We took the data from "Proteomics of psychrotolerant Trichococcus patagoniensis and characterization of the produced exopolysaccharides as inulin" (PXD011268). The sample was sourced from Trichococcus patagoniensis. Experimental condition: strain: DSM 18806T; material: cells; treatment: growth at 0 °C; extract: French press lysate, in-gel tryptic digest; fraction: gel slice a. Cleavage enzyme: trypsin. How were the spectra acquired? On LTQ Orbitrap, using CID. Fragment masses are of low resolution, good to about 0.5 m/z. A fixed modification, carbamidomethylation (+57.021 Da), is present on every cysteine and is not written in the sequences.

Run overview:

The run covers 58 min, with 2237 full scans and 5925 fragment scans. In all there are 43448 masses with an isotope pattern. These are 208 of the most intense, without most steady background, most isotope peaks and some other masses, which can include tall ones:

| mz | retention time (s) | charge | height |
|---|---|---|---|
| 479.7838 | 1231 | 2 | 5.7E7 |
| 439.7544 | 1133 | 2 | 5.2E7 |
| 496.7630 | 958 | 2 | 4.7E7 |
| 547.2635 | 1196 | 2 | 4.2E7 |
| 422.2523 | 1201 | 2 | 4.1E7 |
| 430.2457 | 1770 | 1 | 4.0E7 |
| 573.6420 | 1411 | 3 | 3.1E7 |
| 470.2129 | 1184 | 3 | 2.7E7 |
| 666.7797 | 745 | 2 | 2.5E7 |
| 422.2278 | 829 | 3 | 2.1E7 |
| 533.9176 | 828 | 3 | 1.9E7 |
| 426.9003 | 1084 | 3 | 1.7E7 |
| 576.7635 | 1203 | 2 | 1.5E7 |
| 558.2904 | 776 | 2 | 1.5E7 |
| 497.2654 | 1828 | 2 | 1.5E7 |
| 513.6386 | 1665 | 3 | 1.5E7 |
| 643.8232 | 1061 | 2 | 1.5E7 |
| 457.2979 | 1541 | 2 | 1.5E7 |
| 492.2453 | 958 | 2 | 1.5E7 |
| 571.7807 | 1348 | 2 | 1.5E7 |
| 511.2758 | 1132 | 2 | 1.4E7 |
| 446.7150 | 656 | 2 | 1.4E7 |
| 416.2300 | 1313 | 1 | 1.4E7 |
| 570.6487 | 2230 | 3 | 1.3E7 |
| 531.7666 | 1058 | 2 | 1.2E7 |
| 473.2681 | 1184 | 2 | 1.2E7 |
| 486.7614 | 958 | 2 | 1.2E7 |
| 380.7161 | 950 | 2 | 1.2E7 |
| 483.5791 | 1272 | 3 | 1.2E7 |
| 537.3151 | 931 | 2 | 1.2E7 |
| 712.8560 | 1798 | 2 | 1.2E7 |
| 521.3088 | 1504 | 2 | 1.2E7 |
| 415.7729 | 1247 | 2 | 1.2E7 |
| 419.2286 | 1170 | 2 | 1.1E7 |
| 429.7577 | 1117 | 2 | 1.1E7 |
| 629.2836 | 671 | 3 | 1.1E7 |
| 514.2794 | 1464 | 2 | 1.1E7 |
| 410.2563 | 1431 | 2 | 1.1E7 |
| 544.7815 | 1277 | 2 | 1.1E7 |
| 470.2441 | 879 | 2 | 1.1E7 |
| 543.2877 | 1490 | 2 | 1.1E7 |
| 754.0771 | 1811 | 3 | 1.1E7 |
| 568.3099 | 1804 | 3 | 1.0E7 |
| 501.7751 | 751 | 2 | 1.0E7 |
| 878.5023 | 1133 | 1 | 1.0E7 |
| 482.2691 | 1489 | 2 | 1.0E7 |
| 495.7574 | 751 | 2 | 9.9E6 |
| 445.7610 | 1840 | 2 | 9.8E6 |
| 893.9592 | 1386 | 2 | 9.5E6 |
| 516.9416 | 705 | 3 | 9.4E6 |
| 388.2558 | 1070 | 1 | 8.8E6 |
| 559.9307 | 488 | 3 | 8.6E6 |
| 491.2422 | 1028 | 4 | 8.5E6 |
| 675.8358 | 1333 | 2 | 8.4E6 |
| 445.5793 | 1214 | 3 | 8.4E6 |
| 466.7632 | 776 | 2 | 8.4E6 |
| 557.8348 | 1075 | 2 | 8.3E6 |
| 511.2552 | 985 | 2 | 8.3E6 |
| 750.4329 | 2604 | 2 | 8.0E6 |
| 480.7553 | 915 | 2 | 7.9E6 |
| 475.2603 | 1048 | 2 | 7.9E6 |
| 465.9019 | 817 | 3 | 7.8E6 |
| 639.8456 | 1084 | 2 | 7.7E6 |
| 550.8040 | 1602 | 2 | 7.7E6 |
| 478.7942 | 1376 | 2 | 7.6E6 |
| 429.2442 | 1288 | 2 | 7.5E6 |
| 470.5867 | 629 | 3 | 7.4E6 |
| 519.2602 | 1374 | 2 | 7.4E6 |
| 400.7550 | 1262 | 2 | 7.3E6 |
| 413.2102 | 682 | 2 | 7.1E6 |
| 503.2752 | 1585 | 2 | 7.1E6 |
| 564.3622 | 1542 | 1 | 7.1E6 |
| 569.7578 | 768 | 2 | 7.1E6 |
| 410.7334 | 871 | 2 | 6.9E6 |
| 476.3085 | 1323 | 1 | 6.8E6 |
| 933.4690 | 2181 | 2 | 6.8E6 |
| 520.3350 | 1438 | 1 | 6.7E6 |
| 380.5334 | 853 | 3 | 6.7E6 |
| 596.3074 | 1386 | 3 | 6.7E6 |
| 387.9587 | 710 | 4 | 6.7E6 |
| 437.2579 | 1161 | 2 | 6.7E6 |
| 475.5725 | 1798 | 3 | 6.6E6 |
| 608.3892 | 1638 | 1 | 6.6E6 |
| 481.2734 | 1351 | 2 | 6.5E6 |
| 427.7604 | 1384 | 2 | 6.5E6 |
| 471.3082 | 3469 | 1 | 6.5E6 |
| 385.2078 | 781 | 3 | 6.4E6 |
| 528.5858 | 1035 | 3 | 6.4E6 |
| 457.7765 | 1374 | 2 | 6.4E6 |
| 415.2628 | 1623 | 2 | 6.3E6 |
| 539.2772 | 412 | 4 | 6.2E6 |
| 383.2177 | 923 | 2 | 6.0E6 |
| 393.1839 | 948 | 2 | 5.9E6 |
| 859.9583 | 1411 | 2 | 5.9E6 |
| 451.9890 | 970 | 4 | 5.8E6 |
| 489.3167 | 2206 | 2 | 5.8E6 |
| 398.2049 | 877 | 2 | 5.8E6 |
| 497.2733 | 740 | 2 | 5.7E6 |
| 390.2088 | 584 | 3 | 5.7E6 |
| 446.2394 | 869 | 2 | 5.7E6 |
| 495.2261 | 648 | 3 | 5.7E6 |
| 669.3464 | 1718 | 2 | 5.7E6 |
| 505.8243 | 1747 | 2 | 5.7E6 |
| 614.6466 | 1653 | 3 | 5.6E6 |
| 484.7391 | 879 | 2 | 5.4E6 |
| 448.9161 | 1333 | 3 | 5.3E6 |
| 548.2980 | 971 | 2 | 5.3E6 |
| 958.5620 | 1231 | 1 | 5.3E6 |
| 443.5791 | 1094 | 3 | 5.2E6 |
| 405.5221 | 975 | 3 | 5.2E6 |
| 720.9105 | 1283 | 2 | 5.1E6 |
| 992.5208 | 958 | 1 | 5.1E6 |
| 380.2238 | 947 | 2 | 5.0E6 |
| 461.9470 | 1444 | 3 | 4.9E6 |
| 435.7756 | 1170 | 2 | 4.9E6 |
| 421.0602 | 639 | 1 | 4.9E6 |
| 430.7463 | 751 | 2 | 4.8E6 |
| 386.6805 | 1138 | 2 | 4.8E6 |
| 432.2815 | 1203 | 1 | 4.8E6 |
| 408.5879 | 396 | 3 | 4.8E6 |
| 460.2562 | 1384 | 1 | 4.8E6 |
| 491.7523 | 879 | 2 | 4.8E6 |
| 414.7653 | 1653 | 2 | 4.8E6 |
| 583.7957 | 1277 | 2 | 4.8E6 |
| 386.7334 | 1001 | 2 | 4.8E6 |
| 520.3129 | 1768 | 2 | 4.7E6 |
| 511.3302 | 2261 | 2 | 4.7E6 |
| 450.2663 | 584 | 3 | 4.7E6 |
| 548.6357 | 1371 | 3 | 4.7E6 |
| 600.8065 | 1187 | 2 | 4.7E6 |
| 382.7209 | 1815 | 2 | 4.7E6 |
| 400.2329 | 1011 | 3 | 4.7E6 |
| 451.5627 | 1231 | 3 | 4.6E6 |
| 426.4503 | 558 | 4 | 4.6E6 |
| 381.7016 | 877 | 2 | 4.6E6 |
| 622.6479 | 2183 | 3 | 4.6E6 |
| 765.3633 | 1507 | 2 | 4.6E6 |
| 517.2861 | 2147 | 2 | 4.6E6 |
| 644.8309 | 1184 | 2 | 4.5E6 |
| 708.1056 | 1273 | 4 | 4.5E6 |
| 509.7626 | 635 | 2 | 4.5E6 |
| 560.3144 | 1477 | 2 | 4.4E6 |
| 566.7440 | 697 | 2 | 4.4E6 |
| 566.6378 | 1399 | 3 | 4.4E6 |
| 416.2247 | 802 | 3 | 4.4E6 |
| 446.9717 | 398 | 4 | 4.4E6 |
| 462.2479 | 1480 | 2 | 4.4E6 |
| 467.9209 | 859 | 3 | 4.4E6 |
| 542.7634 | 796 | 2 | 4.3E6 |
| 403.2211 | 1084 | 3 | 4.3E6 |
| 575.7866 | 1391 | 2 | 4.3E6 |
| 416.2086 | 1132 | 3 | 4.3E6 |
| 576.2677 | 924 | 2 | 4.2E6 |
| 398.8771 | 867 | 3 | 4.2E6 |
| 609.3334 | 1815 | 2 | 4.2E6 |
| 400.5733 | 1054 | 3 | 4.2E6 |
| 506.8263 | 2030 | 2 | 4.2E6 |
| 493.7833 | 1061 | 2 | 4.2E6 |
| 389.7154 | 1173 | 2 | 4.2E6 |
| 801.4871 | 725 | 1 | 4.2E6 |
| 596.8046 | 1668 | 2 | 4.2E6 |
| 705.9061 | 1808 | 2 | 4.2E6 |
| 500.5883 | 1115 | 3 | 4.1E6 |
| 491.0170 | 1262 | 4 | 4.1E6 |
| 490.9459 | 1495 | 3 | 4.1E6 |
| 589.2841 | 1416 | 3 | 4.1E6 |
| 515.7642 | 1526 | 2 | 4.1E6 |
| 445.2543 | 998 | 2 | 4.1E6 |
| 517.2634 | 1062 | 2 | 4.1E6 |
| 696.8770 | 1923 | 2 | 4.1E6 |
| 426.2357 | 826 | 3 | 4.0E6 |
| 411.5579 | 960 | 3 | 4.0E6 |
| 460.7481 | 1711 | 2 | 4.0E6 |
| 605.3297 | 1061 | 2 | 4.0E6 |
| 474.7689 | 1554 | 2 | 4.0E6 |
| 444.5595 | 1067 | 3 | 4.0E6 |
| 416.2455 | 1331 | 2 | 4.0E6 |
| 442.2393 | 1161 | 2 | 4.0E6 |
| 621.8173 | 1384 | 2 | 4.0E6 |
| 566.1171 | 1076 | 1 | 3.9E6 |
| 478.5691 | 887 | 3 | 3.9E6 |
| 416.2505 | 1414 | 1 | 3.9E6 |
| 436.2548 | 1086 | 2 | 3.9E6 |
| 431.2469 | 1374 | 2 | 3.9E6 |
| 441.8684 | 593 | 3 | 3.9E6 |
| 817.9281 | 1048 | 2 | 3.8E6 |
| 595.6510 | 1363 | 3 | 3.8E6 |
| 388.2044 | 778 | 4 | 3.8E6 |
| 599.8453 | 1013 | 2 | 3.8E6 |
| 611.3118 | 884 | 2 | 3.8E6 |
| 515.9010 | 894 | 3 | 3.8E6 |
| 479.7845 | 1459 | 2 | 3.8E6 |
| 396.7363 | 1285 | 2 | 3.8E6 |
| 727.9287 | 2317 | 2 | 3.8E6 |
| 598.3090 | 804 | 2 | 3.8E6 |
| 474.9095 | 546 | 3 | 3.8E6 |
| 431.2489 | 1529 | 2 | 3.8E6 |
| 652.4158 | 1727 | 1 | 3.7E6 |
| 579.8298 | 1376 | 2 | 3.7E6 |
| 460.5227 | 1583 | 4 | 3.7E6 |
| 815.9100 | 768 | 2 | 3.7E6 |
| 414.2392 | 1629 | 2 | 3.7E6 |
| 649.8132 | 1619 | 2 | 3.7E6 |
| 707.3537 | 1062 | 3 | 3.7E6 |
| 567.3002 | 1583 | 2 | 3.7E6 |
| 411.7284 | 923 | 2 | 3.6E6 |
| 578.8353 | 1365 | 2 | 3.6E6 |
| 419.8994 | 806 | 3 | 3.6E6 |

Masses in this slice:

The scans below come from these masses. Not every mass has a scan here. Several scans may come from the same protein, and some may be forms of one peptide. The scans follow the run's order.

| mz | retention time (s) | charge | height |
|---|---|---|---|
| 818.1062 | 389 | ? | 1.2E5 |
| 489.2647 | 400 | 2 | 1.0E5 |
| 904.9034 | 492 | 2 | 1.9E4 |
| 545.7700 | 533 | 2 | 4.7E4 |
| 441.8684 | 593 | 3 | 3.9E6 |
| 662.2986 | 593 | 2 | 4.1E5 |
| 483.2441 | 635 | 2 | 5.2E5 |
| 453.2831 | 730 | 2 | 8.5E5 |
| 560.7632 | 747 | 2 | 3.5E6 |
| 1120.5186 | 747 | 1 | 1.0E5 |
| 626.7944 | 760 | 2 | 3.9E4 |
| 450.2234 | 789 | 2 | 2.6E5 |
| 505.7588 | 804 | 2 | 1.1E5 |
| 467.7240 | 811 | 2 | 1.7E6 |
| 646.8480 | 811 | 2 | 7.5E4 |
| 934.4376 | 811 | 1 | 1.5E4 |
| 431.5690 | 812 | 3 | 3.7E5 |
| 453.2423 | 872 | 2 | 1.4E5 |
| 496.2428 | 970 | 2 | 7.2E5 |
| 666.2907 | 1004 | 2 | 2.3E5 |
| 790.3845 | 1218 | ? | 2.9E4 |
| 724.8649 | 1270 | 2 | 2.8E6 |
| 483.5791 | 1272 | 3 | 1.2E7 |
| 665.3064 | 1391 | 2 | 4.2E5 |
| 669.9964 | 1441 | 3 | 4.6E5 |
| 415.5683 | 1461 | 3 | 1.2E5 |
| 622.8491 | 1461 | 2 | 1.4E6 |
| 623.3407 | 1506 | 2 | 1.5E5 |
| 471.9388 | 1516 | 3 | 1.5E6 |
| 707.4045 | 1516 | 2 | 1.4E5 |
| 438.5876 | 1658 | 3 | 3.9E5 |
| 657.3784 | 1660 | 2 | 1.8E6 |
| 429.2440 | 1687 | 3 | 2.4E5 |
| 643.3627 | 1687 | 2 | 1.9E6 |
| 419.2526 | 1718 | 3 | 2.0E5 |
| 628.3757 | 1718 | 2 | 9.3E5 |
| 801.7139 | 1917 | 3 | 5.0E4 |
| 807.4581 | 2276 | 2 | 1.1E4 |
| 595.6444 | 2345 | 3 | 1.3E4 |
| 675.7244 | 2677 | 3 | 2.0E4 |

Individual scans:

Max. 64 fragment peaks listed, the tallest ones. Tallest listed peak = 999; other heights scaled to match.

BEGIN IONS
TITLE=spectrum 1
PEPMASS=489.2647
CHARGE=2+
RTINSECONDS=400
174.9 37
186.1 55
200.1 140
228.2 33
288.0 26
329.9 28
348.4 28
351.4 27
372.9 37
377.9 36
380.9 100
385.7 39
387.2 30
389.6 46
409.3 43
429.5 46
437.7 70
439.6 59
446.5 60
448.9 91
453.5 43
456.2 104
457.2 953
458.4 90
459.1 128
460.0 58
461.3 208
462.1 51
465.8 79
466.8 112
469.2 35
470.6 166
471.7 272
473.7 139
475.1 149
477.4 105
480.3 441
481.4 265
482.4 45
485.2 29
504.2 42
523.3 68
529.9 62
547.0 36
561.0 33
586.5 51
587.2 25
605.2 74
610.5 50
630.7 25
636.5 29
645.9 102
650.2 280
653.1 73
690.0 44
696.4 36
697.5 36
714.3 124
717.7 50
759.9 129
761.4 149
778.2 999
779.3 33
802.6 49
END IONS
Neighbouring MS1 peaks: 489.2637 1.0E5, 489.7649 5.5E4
First choice: AKQM(+15.99)TNIR
Estimated probability: 55%
Assignments: y1+ (174.9), b2+ (200.1), y2+ (288.0), b4-H2O+ (457.2), b4+ (475.1), prec-H2O++ (480.3), y4-H2O+ (485.2), y5+ (650.2), y6-NH3+ (761.4), y6+ (778.2), y6+ isotope (779.3)

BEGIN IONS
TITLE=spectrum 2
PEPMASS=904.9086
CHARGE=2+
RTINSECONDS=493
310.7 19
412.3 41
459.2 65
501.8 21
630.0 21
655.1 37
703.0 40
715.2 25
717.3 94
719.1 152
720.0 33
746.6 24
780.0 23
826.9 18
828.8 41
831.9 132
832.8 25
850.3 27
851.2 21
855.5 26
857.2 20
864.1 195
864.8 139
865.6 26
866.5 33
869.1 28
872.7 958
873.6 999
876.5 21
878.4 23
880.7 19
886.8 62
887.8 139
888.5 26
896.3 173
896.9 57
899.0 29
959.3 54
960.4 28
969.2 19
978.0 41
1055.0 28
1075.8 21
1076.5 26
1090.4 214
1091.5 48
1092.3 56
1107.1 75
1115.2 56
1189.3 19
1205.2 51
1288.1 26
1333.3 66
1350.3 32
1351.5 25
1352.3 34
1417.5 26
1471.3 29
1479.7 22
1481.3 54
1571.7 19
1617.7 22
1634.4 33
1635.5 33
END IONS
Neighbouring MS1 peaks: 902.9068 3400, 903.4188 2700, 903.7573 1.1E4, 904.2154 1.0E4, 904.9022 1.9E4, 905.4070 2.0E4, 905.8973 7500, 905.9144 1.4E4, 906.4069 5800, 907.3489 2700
First choice: KAEM(+15.99)QDMQNSGNGQVR
Estimated probability: 99%
Assignments: y4+ (459.2), y6+ (630.0), y7+ (717.3), b6+ (719.1), b6+ isotope (720.0), y15-H2O++ (831.9), b7+ (850.3), y9+ (959.3), y10+ (1090.4), y10+ isotope (1091.5), b9+ (1092.3), b12+ (1350.3), b12+ isotope (1351.5), b15+ (1634.4), b15+ isotope (1635.5)

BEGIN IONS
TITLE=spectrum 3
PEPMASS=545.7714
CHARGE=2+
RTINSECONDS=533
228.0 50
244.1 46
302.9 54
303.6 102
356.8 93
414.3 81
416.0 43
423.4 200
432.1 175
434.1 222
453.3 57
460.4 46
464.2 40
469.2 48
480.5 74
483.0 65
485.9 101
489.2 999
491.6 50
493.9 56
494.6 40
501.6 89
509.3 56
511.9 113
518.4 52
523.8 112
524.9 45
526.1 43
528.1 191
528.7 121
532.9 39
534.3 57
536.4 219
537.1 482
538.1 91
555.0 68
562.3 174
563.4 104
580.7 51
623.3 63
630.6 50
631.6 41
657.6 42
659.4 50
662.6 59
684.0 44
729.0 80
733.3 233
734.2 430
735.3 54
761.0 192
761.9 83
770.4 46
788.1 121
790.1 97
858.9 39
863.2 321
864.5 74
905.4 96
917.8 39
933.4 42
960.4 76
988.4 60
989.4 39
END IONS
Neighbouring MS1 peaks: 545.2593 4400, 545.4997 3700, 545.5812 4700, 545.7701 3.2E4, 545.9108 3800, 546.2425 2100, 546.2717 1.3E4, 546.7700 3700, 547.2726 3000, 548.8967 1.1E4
First choice: INEGDKMAGR
Estimated probability: 99%
Assignments: b2+ (228.0), b3+ (356.8), b4+ (414.3), y4-H2O+ (416.0), y8++ (432.1), y4+ (434.1), y9++ (489.2), y5+ (562.3), y6-H2O+ (659.4), y7+ (734.2), y7+ isotope (735.3), b7+ (788.1), y8+ (863.2), y9-NH3+ (960.4)

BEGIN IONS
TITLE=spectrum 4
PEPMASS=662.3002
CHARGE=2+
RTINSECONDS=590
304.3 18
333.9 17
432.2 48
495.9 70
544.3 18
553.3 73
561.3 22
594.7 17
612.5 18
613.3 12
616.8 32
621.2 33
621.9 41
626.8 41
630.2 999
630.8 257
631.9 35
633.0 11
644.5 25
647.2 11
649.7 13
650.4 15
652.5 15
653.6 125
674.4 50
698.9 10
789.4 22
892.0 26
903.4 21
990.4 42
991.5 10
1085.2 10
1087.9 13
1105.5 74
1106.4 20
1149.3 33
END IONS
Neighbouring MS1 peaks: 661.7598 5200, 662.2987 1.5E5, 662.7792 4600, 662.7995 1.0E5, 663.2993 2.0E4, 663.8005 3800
First choice: AM(+15.99)DSNDLEKER
Estimated probability: 99%
Assignments: y3+ (432.2), y8++ (495.9), y9++ (553.3), y4+ (561.3), y10++ (626.8), prec-H2O++ (653.6), y5+ (674.4), y6+ (789.4), y7+ (903.4), y8+ (990.4), y8+ isotope (991.5), y9+ (1105.5), y9+ isotope (1106.4)

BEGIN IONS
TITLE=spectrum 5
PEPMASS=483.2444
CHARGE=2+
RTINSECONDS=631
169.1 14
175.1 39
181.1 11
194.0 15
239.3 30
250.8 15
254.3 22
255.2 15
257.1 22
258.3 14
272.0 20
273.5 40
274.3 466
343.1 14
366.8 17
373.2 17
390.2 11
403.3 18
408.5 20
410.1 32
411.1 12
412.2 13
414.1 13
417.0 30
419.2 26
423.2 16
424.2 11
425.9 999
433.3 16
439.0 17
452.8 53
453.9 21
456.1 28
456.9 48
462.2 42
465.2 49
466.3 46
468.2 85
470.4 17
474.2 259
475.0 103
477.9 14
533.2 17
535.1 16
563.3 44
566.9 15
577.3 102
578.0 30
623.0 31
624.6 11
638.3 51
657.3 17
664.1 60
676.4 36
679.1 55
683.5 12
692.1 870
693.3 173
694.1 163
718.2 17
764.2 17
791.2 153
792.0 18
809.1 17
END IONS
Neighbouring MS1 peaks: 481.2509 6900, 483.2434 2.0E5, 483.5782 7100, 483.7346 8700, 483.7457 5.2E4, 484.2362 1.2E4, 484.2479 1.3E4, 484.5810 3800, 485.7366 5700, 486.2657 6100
First choice: DRAGYEVR
Estimated probability: 98%
Assignments: y1+ (175.1), y2-NH3+ (257.1), y2+ (274.3), y7++ (425.9), prec-H2O++ (474.2), b5+ (563.3), b6+ (692.1), b6+ isotope (693.3), b7+ (791.2)

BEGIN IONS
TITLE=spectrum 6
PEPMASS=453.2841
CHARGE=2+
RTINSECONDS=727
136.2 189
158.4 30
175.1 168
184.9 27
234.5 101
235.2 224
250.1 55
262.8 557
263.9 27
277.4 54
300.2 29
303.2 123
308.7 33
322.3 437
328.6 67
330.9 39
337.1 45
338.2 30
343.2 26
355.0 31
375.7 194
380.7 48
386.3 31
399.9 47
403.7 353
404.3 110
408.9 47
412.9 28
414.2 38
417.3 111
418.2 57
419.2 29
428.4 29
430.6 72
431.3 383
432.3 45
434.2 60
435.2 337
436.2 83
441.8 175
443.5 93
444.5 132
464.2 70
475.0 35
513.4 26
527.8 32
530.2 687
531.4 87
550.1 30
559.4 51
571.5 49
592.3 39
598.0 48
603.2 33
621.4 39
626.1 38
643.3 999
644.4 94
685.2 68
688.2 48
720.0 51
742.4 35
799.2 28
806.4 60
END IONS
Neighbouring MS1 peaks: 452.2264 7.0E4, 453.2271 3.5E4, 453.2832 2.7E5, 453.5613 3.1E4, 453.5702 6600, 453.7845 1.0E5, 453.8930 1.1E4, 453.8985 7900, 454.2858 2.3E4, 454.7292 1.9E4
First choice: VYIVQKR
Estimated probability: 99%
Assignments: Imm-Y (136.2), y1+ (175.1), a2+ (235.2), y2+ (303.2), y5++ (322.3), y6++ (403.7), y3-NH3+ (414.2), y3+ (431.3), y3+ isotope (432.3), prec-H2O++ (444.5), y4+ (530.2), y4+ isotope (531.4), b5+ (603.2), y5+ (643.3), y5+ isotope (644.4), y6+ (806.4)

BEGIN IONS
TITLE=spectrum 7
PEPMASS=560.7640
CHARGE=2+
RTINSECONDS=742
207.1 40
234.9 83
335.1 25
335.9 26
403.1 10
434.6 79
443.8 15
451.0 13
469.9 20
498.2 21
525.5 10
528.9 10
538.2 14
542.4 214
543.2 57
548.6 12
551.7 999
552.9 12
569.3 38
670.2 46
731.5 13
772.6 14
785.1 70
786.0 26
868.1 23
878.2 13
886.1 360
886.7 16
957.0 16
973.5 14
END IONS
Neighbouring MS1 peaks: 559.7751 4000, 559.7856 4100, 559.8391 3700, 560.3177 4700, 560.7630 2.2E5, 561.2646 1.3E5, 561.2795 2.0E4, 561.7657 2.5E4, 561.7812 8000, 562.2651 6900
First choice: YATDTAYSTK
Estimated probability: 99%
Assignments: a2+ (207.1), b2+ (234.9), y3+ (335.1), b3+ (335.9), y8-H2O++ (434.6), y4+ (498.2), prec-H2O++ (551.7), y5+ (569.3), y6+ (670.2), y7+ (785.1), y8-H2O+ (868.1), y8+ (886.1)

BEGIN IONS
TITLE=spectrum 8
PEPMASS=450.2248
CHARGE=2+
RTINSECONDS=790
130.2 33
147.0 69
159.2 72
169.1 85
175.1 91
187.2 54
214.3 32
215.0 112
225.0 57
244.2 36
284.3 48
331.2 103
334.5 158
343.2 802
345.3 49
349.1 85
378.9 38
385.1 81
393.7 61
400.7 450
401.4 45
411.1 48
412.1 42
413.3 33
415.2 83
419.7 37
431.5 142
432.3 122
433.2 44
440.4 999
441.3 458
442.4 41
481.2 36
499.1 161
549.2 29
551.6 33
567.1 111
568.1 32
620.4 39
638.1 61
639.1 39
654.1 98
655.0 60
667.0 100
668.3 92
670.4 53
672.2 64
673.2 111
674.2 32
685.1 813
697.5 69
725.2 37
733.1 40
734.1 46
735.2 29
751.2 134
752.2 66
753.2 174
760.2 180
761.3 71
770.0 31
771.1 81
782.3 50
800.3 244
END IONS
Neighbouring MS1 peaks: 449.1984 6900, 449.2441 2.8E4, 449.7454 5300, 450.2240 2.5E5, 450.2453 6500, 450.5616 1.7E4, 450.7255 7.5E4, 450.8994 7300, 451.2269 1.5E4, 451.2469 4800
First choice: VDWNTHK
Estimated probability: 99%
Assignments: y1+ (147.0), b2+ (215.0), y5++ (343.2), y3+ (385.1), y6++ (400.7), y4-H2O+ (481.2), y4+ (499.1), y5-NH3+ (668.3), y5+ (685.1), a6+ (725.2), b6+ (753.2), y6-H2O+ (782.3), y6+ (800.3)

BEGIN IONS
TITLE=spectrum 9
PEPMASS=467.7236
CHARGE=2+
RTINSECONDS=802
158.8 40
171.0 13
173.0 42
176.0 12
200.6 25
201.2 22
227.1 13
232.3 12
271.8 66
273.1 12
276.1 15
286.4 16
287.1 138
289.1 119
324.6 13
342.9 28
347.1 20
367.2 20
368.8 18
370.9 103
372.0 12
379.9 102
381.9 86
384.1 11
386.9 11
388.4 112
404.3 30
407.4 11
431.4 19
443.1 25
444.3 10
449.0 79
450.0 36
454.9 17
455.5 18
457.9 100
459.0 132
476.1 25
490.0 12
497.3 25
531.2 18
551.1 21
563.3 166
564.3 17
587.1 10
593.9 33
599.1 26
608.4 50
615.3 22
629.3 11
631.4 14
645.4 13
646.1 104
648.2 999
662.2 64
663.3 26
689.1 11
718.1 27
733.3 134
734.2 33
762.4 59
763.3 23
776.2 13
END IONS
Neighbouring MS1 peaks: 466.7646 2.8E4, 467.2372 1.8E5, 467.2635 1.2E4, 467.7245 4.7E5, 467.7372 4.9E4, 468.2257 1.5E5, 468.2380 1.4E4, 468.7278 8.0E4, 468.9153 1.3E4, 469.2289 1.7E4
First choice: TGQPFDNR
Estimated probability: 98%
Assignments: b3+ (287.1), y2+ (289.1), b4-NH3+ (367.2), y6-H2O++ (379.9), y3+ (404.3), prec-H2O++ (459.0), y4+ (551.1), b6+ (646.1), y5+ (648.2)

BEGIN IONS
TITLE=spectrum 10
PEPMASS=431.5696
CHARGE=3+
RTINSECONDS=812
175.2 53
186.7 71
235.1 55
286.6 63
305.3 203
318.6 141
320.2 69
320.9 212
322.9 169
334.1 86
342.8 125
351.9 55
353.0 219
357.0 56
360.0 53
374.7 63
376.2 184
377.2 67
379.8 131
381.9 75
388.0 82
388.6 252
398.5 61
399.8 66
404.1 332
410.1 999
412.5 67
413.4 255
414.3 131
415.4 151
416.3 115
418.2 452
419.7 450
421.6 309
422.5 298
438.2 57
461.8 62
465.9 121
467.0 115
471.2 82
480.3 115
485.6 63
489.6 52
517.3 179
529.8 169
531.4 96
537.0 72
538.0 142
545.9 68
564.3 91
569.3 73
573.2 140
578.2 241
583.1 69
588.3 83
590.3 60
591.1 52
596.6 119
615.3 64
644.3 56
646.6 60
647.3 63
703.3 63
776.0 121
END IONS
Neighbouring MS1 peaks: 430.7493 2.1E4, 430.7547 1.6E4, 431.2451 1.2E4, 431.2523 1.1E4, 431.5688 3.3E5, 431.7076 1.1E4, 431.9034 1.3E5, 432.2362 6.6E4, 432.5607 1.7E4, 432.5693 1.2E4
First choice: M(+15.99)SVQKDAVLSAK
Estimated probability: 99%
Assignments: b2+ (235.1), y3+ (305.3), b3+ (334.1), b6++ (353.0), b7-H2O++ (379.8), b7++ (388.6), y4+ (418.2), b8++ (438.2), y9++ (480.3), y5+ (517.3), y11++ or b5-NH3+ (573.2), y6+ (588.3), b5+ (590.3), y7+ (703.3)

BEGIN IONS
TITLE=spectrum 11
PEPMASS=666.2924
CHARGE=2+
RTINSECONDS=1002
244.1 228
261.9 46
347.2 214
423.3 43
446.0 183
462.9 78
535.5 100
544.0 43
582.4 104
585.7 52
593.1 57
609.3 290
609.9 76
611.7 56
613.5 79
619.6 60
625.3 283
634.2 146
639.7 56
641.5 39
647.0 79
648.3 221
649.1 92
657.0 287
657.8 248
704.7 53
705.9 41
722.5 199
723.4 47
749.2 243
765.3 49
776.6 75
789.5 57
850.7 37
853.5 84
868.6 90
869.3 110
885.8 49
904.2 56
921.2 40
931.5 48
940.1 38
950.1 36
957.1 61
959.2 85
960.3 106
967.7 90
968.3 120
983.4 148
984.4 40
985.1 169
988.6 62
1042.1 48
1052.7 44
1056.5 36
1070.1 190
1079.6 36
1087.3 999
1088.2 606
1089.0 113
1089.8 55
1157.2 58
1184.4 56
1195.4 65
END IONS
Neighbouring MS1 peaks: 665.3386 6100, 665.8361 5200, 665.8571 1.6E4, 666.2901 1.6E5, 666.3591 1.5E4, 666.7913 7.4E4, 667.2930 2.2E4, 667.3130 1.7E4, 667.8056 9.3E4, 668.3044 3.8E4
First choice: M(+15.99)NSNM(+15.99)IYVGDR
Estimated probability: 99%
Assignments: b2-H2O+ (244.1), b2+ (261.9), y3+ (347.2), b4-NH3+ or y4+ (446.0), b4+ (462.9), b5-NH3+ (593.1), y5+ (609.3), b5+ (609.9), prec-H2O++ (657.0), y6+ (722.5), y7+ (869.3), b8-NH3+ (968.3), y8+ (983.4), y8+ isotope (984.4), y10+ (1184.4)

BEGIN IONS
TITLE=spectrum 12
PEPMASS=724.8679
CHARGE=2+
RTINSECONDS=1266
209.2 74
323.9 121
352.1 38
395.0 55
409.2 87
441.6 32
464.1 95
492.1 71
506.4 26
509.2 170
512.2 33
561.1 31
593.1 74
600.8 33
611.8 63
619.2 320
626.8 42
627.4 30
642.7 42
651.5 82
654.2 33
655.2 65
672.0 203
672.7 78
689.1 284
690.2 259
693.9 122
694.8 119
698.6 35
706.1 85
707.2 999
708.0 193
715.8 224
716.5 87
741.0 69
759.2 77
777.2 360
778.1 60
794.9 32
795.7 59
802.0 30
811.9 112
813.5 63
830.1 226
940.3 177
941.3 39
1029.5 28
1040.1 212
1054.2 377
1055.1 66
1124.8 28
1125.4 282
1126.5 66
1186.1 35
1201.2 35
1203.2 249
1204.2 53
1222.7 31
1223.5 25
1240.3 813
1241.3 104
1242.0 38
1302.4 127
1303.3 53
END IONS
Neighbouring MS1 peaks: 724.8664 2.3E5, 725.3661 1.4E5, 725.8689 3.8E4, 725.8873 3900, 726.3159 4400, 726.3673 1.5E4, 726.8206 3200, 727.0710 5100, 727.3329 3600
First choice: AHDANYSAPIYVK
Estimated probability: 99%
Assignments: b3+ (323.9), b4+ (395.0), y3+ (409.2), b9++ (464.1), b5-NH3+ (492.1), b5+ (509.2), y5+ (619.2), b12++ (651.5), b6-H2O+ (654.2), b6+ (672.0), y12++ (689.1), prec-H2O++ (715.8), prec-NH3++ (716.5), b7-H2O+ (741.0), y7+ (777.2), y7+ isotope (778.1), b8-H2O+ (811.9), b8+ (830.1), y8+ (940.3), y8+ isotope (941.3), b10+ (1040.1), y9+ (1054.2), y9+ isotope (1055.1), y10+ (1125.4), y10+ isotope (1126.5), b11+ (1203.2), b11+ isotope (1204.2), y11+ (1240.3), y11+ isotope (1241.3), b12+ (1302.4), b12+ isotope (1303.3)

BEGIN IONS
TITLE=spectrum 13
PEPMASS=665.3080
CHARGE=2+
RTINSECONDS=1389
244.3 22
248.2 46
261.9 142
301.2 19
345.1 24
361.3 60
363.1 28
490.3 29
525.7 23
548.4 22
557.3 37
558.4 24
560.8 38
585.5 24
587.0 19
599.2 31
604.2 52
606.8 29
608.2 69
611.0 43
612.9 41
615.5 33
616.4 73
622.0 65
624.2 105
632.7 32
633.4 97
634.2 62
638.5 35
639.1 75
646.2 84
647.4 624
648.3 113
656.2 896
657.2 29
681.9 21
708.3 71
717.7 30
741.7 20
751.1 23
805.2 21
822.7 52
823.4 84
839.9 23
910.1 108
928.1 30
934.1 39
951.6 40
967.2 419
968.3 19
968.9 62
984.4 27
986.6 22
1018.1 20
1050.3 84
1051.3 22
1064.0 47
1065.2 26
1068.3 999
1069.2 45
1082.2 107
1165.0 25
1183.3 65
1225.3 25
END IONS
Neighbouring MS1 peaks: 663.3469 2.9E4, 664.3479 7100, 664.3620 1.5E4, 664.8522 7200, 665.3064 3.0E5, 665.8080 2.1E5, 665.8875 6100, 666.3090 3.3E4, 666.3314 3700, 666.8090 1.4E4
First choice: NM(+15.99)TGSDFAEITK
Estimated probability: 99%
Assignments: y2+ (248.2), b2+ (261.9), b3+ (363.1), b6-H2O+ (604.2), y11++ (608.2), b6+ (622.0), prec-H2O++ (656.2), y6+ (708.3), b7-H2O+ (751.1), y7-H2O+ (805.2), y7+ (823.4), y8+ (910.1), y9+ (967.2), y9+ isotope (968.3), y10-H2O+ (1050.3), y10+ (1068.3), y10+ isotope (1069.2), b10+ (1082.2), b11+ (1183.3)

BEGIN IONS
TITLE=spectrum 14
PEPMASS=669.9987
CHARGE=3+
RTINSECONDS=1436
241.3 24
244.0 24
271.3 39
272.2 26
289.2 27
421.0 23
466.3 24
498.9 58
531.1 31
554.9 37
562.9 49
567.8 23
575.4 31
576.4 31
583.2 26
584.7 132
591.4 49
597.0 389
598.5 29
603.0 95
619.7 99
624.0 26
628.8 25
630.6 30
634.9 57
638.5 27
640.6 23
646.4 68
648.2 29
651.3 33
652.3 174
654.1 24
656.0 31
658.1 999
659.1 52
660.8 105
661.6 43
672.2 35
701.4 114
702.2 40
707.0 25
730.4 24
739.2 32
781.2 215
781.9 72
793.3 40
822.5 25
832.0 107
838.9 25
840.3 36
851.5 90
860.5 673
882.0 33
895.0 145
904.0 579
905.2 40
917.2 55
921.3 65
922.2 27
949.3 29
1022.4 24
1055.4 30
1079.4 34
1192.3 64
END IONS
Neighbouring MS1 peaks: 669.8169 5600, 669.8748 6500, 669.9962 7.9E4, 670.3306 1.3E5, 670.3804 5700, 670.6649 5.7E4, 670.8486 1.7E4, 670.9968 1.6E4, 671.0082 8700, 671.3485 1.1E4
First choice: SNSGTCYNQRPIVALGDR
Estimated probability: 99%
Assignments: b3+ (289.2), y9++ (498.9), y10++ (562.9), b10++ (584.7), y16-H2O+++ (597.0), y16+++ (603.0), y11++ (619.7), y12++ (701.4), y13++ (781.2), y15++ (860.5), y16-H2O++ (895.0), y16++ (904.0)

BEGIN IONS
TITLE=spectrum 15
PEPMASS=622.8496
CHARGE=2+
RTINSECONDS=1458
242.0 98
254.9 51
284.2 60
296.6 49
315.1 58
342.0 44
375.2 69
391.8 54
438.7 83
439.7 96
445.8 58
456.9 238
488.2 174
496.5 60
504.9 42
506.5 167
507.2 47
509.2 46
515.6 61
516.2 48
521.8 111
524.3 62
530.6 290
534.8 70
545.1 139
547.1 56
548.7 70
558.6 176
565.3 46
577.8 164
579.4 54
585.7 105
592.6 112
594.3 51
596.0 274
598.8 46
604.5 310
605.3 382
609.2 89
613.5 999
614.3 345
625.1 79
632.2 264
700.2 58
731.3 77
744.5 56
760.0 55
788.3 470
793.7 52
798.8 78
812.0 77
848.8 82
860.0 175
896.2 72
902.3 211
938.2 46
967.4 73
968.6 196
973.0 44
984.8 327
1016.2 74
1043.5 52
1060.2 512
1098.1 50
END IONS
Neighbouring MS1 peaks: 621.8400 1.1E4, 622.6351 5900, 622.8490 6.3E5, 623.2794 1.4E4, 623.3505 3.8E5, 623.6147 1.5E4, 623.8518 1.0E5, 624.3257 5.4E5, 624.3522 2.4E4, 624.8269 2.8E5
First choice: IASANGVSVADLK
Estimated probability: 99%
Assignments: y2-H2O+ (242.0), a4+ (315.1), y3+ (375.2), y11-H2O++ (521.8), y11++ (530.6), y5+ (545.1), prec-H2O++ (613.5), y6+ (632.2), b8+ (700.2), y7+ (731.3), y8+ (788.3), y9+ (902.3), b11-H2O+ (967.4)

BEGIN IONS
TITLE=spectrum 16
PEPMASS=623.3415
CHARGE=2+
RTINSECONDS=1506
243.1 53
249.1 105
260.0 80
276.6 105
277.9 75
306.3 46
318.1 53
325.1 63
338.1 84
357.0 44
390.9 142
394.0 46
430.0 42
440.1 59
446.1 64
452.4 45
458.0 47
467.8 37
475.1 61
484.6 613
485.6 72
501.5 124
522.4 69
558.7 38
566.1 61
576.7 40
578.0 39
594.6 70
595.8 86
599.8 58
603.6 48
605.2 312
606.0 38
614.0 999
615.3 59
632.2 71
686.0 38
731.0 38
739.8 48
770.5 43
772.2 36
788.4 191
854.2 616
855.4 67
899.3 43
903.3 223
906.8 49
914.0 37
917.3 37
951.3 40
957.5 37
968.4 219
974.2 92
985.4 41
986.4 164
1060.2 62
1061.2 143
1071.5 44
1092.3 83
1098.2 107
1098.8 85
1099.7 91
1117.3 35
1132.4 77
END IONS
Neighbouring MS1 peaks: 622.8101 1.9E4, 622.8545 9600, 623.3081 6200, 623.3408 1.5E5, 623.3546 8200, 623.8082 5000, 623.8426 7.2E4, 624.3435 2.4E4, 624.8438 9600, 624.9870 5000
First choice: IASAN(+0.98)GVSVADLK
Estimated probability: 99%
Assignments: y2+ (260.0), b4-H2O+ (325.1), a5+ (430.0), b5-H2O+ (440.1), y4+ (446.1), b5+ (458.0), y6+ (632.2), a9+ (772.2), y8+ (788.4), b10-NH3+ (854.2), y9+ (903.3), b11-H2O+ (968.4), y10+ (974.2), b11+ (986.4), y11+ (1061.2), y12+ (1132.4)

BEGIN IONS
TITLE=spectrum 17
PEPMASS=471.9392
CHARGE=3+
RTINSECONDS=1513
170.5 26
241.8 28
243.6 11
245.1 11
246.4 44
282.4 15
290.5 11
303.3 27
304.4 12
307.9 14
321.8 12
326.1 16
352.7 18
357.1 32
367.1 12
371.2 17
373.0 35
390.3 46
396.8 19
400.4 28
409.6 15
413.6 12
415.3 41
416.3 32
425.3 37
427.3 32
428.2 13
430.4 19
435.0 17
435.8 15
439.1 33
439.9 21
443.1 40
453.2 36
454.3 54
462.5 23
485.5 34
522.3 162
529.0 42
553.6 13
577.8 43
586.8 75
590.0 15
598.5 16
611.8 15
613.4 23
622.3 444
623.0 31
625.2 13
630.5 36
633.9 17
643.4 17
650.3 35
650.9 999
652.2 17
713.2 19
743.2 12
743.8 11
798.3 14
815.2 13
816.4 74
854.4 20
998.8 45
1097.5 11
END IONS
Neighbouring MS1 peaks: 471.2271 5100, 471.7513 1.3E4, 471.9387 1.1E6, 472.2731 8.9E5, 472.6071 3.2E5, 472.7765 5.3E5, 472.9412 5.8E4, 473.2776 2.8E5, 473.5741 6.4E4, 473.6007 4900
First choice: IGAEVKDGDILVGK
Estimated probability: 99%
Assignments: y3+ (303.3), b7++ (357.1), b9++ (443.1), y10++ (522.3), y11-H2O++ (577.8), y11++ (586.8), y12-H2O++ (613.4), y12++ (622.3), y13++ (650.9), y8+ (816.4)

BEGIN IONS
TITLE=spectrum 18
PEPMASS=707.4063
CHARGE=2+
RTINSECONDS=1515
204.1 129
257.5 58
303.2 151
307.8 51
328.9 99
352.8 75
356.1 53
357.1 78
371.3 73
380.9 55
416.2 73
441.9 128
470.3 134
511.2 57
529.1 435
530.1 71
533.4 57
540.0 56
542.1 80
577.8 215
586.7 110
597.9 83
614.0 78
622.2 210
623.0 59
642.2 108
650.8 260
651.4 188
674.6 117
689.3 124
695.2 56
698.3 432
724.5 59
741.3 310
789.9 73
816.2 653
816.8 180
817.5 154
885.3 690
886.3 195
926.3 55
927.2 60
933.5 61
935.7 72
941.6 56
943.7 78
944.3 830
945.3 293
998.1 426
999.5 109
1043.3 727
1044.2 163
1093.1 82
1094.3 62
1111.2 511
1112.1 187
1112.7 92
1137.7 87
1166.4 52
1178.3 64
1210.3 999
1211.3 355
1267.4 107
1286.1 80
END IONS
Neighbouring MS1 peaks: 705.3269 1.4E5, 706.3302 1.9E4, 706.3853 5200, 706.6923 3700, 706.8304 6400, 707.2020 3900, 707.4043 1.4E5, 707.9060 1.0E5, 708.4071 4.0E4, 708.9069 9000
The same neutral mass as scan 17, in a different charge state and at about the same time. Recurring here: that scan's y3+, y8+, y11++, y12++ and y13++.
First choice: IGAEVKDGDILVGK
Estimated probability: 99%
Assignments: y2+ (204.1), y3+ (303.2), b4-H2O+ (352.8), y4+ (416.2), a5+ (441.9), b5+ (470.3), y5-H2O+ (511.2), y5+ (529.1), y5+ isotope (530.1), y11-H2O++ (577.8), y11++ (586.7), y12++ (622.2), y13++ (650.8), b7-H2O+ (695.2), prec-H2O++ (698.3), y8+ (816.2), b9+ (885.3), b9+ isotope (886.3), y9-H2O+ (926.3), y9+ (944.3), y9+ isotope (945.3), b10+ (998.1), y10+ (1043.3), y10+ isotope (1044.2), b11+ (1111.2), b11+ isotope (1112.1), b12+ (1210.3), b12+ isotope (1211.3), b13+ (1267.4)

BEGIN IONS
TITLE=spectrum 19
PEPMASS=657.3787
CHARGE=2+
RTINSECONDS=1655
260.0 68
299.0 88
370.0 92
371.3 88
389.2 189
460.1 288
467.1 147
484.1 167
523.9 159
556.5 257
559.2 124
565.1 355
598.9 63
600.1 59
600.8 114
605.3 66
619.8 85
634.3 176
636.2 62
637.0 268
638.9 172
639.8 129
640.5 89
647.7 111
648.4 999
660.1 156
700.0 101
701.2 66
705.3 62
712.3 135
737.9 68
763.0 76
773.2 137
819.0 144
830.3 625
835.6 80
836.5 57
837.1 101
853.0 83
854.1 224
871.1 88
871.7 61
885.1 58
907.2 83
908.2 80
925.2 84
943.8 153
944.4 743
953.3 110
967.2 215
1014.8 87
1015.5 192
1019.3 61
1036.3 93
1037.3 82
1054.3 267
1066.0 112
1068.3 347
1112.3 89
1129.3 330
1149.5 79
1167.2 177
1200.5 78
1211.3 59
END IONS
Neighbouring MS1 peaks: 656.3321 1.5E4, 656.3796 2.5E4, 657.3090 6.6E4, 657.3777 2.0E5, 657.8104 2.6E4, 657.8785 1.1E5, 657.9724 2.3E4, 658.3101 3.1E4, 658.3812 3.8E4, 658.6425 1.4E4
First choice: IANANGLTVAELK
Estimated probability: 99%
Assignments: y2+ (260.0), b3+ (299.0), b4+ (370.0), y3+ (389.2), y4+ (460.1), b5-NH3+ (467.1), b5+ (484.1), b6-NH3+ (523.9), y5+ (559.2), y11++ (565.1), y12++ (600.8), b7-H2O+ (636.2), b7-NH3+ (637.0), prec-H2O++ (648.4), y6+ (660.1), y7+ (773.2), y8+ (830.3), b9-NH3+ (837.1), b9+ (854.1), b10-H2O+ (907.2), b10+ (925.2), y9+ (944.4), y10+ (1015.5), b11-H2O+ (1036.3), b11+ (1054.3), y11-NH3+ (1112.3), y11+ (1129.3), b12-H2O+ (1149.5), y12+ (1200.5)

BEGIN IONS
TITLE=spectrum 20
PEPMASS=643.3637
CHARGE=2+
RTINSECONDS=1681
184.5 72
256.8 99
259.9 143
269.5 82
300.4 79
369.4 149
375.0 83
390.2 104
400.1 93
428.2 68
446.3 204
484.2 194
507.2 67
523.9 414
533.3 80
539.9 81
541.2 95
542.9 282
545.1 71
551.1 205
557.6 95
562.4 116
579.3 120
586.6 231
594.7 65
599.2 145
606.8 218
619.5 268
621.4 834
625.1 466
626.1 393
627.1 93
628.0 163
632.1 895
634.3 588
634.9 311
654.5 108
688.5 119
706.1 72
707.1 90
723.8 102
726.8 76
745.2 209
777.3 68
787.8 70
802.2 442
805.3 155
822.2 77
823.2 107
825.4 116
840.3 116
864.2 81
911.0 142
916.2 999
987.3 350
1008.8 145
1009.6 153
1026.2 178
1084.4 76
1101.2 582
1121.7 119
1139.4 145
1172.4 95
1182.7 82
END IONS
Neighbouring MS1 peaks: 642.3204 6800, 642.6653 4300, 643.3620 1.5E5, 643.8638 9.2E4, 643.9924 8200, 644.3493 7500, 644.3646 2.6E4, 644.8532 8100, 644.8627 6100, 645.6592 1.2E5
First choice: IANANGLSVADLK
Estimated probability: 99%
Assignments: y2+ (259.9), y3+ (375.0), y4-H2O+ (428.2), b5+ (484.2), b6-NH3+ (523.9), b6+ (541.2), y5+ (545.1), y11++ (551.1), y12++ (586.6), y6+ (632.1), prec-H2O++ (634.3), prec-NH3++ (634.9), y7+ (745.2), y8+ (802.2), b9-H2O+ (822.2), b9-NH3+ (823.2), b9+ (840.3), y9+ (916.2), y10+ (987.3), b11+ (1026.2), y11-NH3+ (1084.4), y11+ (1101.2), b12+ (1139.4), y12+ (1172.4)

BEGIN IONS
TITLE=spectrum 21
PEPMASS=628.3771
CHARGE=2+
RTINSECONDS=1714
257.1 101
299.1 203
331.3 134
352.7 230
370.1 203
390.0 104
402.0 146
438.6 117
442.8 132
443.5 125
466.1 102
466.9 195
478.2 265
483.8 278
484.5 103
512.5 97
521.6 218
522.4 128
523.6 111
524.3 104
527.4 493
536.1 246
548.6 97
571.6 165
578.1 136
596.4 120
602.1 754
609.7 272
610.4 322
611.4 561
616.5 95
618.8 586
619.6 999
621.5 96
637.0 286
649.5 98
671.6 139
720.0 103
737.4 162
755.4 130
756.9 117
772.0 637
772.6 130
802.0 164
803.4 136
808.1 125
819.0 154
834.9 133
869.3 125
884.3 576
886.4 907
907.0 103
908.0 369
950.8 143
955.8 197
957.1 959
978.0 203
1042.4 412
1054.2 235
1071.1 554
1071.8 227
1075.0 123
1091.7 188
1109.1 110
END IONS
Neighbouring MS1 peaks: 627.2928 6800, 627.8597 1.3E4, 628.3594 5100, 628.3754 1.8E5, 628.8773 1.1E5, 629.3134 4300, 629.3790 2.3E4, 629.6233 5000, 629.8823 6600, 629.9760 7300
First choice: LANANGLTVAALK
Estimated probability: 99%
Assignments: b3+ (299.1), y3+ (331.3), b4+ (370.1), y4+ (402.0), b5-H2O+ (466.1), b5-NH3+ (466.9), y11++ (536.1), y12++ (571.6), y6+ (602.1), prec-H2O++ (619.6), b8+ or y8-NH3+ (755.4), y9+ (886.4), y10+ (957.1)

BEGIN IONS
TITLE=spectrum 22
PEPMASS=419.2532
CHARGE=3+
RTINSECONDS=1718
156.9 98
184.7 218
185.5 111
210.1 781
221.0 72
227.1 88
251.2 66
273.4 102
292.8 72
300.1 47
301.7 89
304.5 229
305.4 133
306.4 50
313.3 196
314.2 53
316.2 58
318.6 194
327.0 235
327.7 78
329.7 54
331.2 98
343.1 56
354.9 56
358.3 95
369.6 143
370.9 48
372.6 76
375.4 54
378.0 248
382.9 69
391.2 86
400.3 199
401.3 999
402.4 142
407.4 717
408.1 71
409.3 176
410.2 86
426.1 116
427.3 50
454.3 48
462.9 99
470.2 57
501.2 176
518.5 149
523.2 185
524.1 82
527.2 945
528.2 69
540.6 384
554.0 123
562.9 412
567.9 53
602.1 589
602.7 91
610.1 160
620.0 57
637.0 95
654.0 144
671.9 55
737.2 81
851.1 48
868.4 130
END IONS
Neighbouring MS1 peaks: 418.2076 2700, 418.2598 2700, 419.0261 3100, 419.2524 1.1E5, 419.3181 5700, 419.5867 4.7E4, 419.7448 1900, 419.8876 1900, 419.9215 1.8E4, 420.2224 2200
First choice: LANANGLTVAALK
Estimated probability: 98%
Assignments: a2+ (156.9), b2+ (184.7), y6++ (301.7), b7-H2O++ (318.6), b7++ (327.7), y3+ (331.2), y7++ (358.3), b10++ (462.9), y5+ (501.2), y11-H2O++ (527.2), y6+ (602.1), b7+ (654.0)

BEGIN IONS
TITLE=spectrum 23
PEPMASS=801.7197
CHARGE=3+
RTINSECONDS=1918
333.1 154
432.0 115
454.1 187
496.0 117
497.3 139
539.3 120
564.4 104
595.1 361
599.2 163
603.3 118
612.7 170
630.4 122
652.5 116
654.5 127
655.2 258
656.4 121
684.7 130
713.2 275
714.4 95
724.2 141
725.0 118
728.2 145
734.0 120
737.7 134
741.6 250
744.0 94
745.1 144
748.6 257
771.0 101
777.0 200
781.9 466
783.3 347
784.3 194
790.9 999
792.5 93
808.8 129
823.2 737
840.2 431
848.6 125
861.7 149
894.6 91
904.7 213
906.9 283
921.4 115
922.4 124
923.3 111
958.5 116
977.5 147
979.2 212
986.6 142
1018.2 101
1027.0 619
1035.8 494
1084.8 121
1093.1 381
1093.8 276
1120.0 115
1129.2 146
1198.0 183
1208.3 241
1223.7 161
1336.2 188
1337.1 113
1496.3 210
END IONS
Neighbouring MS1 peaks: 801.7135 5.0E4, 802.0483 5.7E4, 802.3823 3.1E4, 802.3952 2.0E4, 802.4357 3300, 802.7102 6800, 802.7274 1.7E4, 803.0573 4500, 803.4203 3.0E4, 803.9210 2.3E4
First choice: AAHDSGAALLCQNDGVVEYVDAK
Estimated probability: 99%
Assignments: y3+ (333.1), y4+ (432.0), b10++ (454.1), y5+ (595.1), b13++ (655.2), y6+ (724.2), b15++ (741.6), y13++ (748.6), b16-H2O++ or b16-NH3++ (781.9), b16++ (790.9), y7+ (823.2), b17++ (840.2), y15++ (861.7), b18++ (904.7), y8+ (922.4), y9+ (979.2), b19++ (986.6), b20++ (1035.8), b21++ (1093.1), b22++ (1129.2), y11+ (1208.3), y12+ (1336.2), y12+ isotope (1337.1), y13+ (1496.3)

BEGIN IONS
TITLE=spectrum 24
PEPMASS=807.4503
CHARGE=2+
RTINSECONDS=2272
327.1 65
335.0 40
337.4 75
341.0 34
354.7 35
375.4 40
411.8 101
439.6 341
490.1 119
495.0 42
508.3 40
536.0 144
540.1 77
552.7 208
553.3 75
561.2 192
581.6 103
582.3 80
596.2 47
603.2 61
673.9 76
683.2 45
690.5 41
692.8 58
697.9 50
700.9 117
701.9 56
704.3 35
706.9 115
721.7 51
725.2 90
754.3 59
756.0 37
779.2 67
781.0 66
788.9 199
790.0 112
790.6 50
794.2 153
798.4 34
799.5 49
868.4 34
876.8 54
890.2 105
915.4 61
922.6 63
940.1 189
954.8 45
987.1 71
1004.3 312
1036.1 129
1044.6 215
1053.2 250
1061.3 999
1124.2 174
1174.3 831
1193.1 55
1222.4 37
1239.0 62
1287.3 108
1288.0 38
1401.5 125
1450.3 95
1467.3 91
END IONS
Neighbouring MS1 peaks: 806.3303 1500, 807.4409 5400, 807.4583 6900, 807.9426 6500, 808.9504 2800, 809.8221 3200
First choice: VINIIGNSEIADDIK
Estimated probability: 99%
Assignments: b3+ (327.1), y4+ (490.1), b5-NH3+ (536.0), y5+ (561.2), a6+ (582.3), b8-NH3+ (794.2), prec-H2O++ (798.4), y8+ (890.2), b9+ (940.1), y9+ (1004.3), b10+ (1053.2), y10+ (1061.3), b11+ (1124.2), y11+ (1174.3), b12-NH3+ (1222.4), y12+ (1287.3), y13+ (1401.5), b14+ (1467.3)

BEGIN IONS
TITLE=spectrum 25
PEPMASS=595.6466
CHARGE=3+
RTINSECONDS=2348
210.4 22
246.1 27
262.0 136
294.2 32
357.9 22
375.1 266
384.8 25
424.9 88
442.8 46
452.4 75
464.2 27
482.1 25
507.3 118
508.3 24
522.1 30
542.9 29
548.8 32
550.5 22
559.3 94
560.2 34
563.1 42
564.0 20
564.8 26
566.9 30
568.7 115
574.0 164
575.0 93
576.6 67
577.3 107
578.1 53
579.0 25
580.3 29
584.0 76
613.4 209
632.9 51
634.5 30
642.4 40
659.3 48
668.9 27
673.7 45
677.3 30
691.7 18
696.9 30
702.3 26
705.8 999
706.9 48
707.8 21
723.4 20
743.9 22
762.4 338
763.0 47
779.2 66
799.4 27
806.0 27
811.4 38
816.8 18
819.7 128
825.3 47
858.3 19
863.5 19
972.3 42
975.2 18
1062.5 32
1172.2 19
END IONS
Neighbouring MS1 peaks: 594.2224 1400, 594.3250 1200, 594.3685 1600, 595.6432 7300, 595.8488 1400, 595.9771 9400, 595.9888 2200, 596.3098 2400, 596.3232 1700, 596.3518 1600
First choice: M(+15.99)NIGQVLELHLGM(+15.99)AAR
Estimated probability: 99%
Assignments: y2+ (246.1), b2+ (262.0), b3+ (375.1), y4+ (464.2), y9++ (507.3), y11++ (613.4), b11++ (632.9), b6+ (659.3), y12++ (677.3), y13++ (705.8), y14++ (762.4), b15++ (806.0), y15++ (819.7)

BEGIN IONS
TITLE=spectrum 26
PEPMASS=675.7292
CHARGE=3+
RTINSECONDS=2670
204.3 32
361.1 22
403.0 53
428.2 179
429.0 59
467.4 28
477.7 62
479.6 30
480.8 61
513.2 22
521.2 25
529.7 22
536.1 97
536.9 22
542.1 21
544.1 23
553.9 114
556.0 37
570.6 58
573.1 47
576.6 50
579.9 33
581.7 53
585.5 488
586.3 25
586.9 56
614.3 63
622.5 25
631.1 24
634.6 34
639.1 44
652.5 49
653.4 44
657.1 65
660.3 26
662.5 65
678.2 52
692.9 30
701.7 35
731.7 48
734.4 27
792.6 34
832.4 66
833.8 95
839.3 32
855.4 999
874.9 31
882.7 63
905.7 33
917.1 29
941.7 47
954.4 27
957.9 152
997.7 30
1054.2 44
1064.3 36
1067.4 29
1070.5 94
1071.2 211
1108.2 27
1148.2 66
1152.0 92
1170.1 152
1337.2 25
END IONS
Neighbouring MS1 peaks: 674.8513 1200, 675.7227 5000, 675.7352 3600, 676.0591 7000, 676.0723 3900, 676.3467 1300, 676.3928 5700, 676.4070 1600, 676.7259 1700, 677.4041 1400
First choice: TLNNLTSDVIVPGQVLTLK
Estimated probability: 99%
Assignments: y3+ (361.1), y8++ (428.2), y9++ (477.7), b9++ (479.6), b10++ (536.1), b11++ (585.5), b6-H2O+ (639.1), b6+ (657.1), y8+ (855.4), y9+ (954.4), y10+ (1067.4), b10+ (1071.2)

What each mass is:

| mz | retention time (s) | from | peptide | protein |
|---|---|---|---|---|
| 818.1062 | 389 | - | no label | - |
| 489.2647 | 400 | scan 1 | AKQM(+15.99)TNIR (uncertain) | bipA, if the peptide is right |
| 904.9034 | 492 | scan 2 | KAEM(+15.99)QDMQNSGNGQVR | bipA |
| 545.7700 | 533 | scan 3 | INEGDKMAGR | rpoB |
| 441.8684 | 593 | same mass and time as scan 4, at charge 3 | AM(+15.99)DSNDLEKER | bipA |
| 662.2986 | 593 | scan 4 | AM(+15.99)DSNDLEKER | bipA |
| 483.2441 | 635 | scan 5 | DRAGYEVR | rpoB |
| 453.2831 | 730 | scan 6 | VYIVQKR | rpoB |
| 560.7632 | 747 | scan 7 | YATDTAYSTK | Peptidoglycan hydrolase (A0A2T5IKN3) |
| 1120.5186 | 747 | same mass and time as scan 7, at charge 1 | YATDTAYSTK | Peptidoglycan hydrolase (A0A2T5IKN3) |
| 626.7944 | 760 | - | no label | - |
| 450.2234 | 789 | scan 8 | VDWNTHK | rpoB |
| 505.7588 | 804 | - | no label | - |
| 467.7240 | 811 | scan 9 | TGQPFDNR | rpoB |
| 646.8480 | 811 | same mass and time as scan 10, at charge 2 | M(+15.99)SVQKDAVLSAK | Pyruvate, phosphate dikinase (A0A2T5IMY6) |
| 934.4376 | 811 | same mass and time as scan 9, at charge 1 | TGQPFDNR | rpoB |
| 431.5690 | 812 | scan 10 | M(+15.99)SVQKDAVLSAK | Pyruvate, phosphate dikinase (A0A2T5IMY6) |
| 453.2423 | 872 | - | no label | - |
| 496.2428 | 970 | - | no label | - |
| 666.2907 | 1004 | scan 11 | M(+15.99)NSNM(+15.99)IYVGDR | Peptidoglycan hydrolase (A0A2T5IKN3) |
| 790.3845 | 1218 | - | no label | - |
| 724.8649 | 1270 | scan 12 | AHDANYSAPIYVK | rpoB |
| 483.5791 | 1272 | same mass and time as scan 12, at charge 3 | AHDANYSAPIYVK | rpoB |
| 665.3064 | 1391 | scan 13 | NM(+15.99)TGSDFAEITK | rplB |
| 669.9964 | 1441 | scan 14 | SNSGTCYNQRPIVALGDR | rpoB |
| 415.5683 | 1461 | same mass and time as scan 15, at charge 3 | IASANGVSVADLK | Peptidoglycan hydrolase (A0A2T5IKN3) |
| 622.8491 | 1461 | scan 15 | IASANGVSVADLK | Peptidoglycan hydrolase (A0A2T5IKN3) |
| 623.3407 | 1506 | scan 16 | IASAN(+0.98)GVSVADLK | Peptidoglycan hydrolase (A0A2T5IKN3) |
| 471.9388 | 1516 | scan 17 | IGAEVKDGDILVGK | rpoB |
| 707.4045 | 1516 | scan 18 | IGAEVKDGDILVGK | rpoB |
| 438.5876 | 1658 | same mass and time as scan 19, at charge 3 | IANANGLTVAELK | Peptidoglycan hydrolase (A0A2T5IKN3) |
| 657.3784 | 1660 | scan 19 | IANANGLTVAELK | Peptidoglycan hydrolase (A0A2T5IKN3) |
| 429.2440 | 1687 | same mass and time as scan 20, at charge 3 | IANANGLSVADLK | Peptidoglycan hydrolase (A0A2T5IKN3) |
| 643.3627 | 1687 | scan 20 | IANANGLSVADLK | Peptidoglycan hydrolase (A0A2T5IKN3) |
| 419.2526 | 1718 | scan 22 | LANANGLTVAALK | Peptidoglycan hydrolase (A0A2T5IKN3) |
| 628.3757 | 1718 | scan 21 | LANANGLTVAALK | Peptidoglycan hydrolase (A0A2T5IKN3) |
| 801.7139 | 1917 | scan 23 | AAHDSGAALLCQNDGVVEYVDAK | rpoB |
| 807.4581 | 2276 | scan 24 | VINIIGNSEIADDIK | rpoB |
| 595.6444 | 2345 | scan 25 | M(+15.99)NIGQVLELHLGM(+15.99)AAR | rpoB |
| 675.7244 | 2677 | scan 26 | TLNNLTSDVIVPGQVLTLK | Peptidoglycan hydrolase (A0A2T5IKN3) |

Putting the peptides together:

- Scans 2 and 4: 2 peptides of Large ribosomal subunit assembly factor BipA (bipA, A0A2T5IRC9). These scans cover residues 44-54 and 427-442 of its 612 residues. Scan 1 may belong here too.
- Scans 3, 5, 6, 8, 9, 12, 14, 17, 18, 23, 24 and 25: 11 peptides of DNA-directed RNA polymerase subunit beta (rpoB, A0A2T5IJE2). These scans cover residues 83-95, 364-378, 501-508, 554-560, 670-692, 714-731, 828-841, 907-913, 915-924, 962-977 and 1018-1025 of its 1175 residues.
- Scans 7, 11, 15, 16, 19, 20, 21, 22 and 26: 7 peptides of Peptidoglycan hydrolase (C8U37_109147, A0A2T5IKN3). These scans cover residues 199-208, 328-338, 667-679, 731-743, 801-832 and 941-953 of its 1036 residues.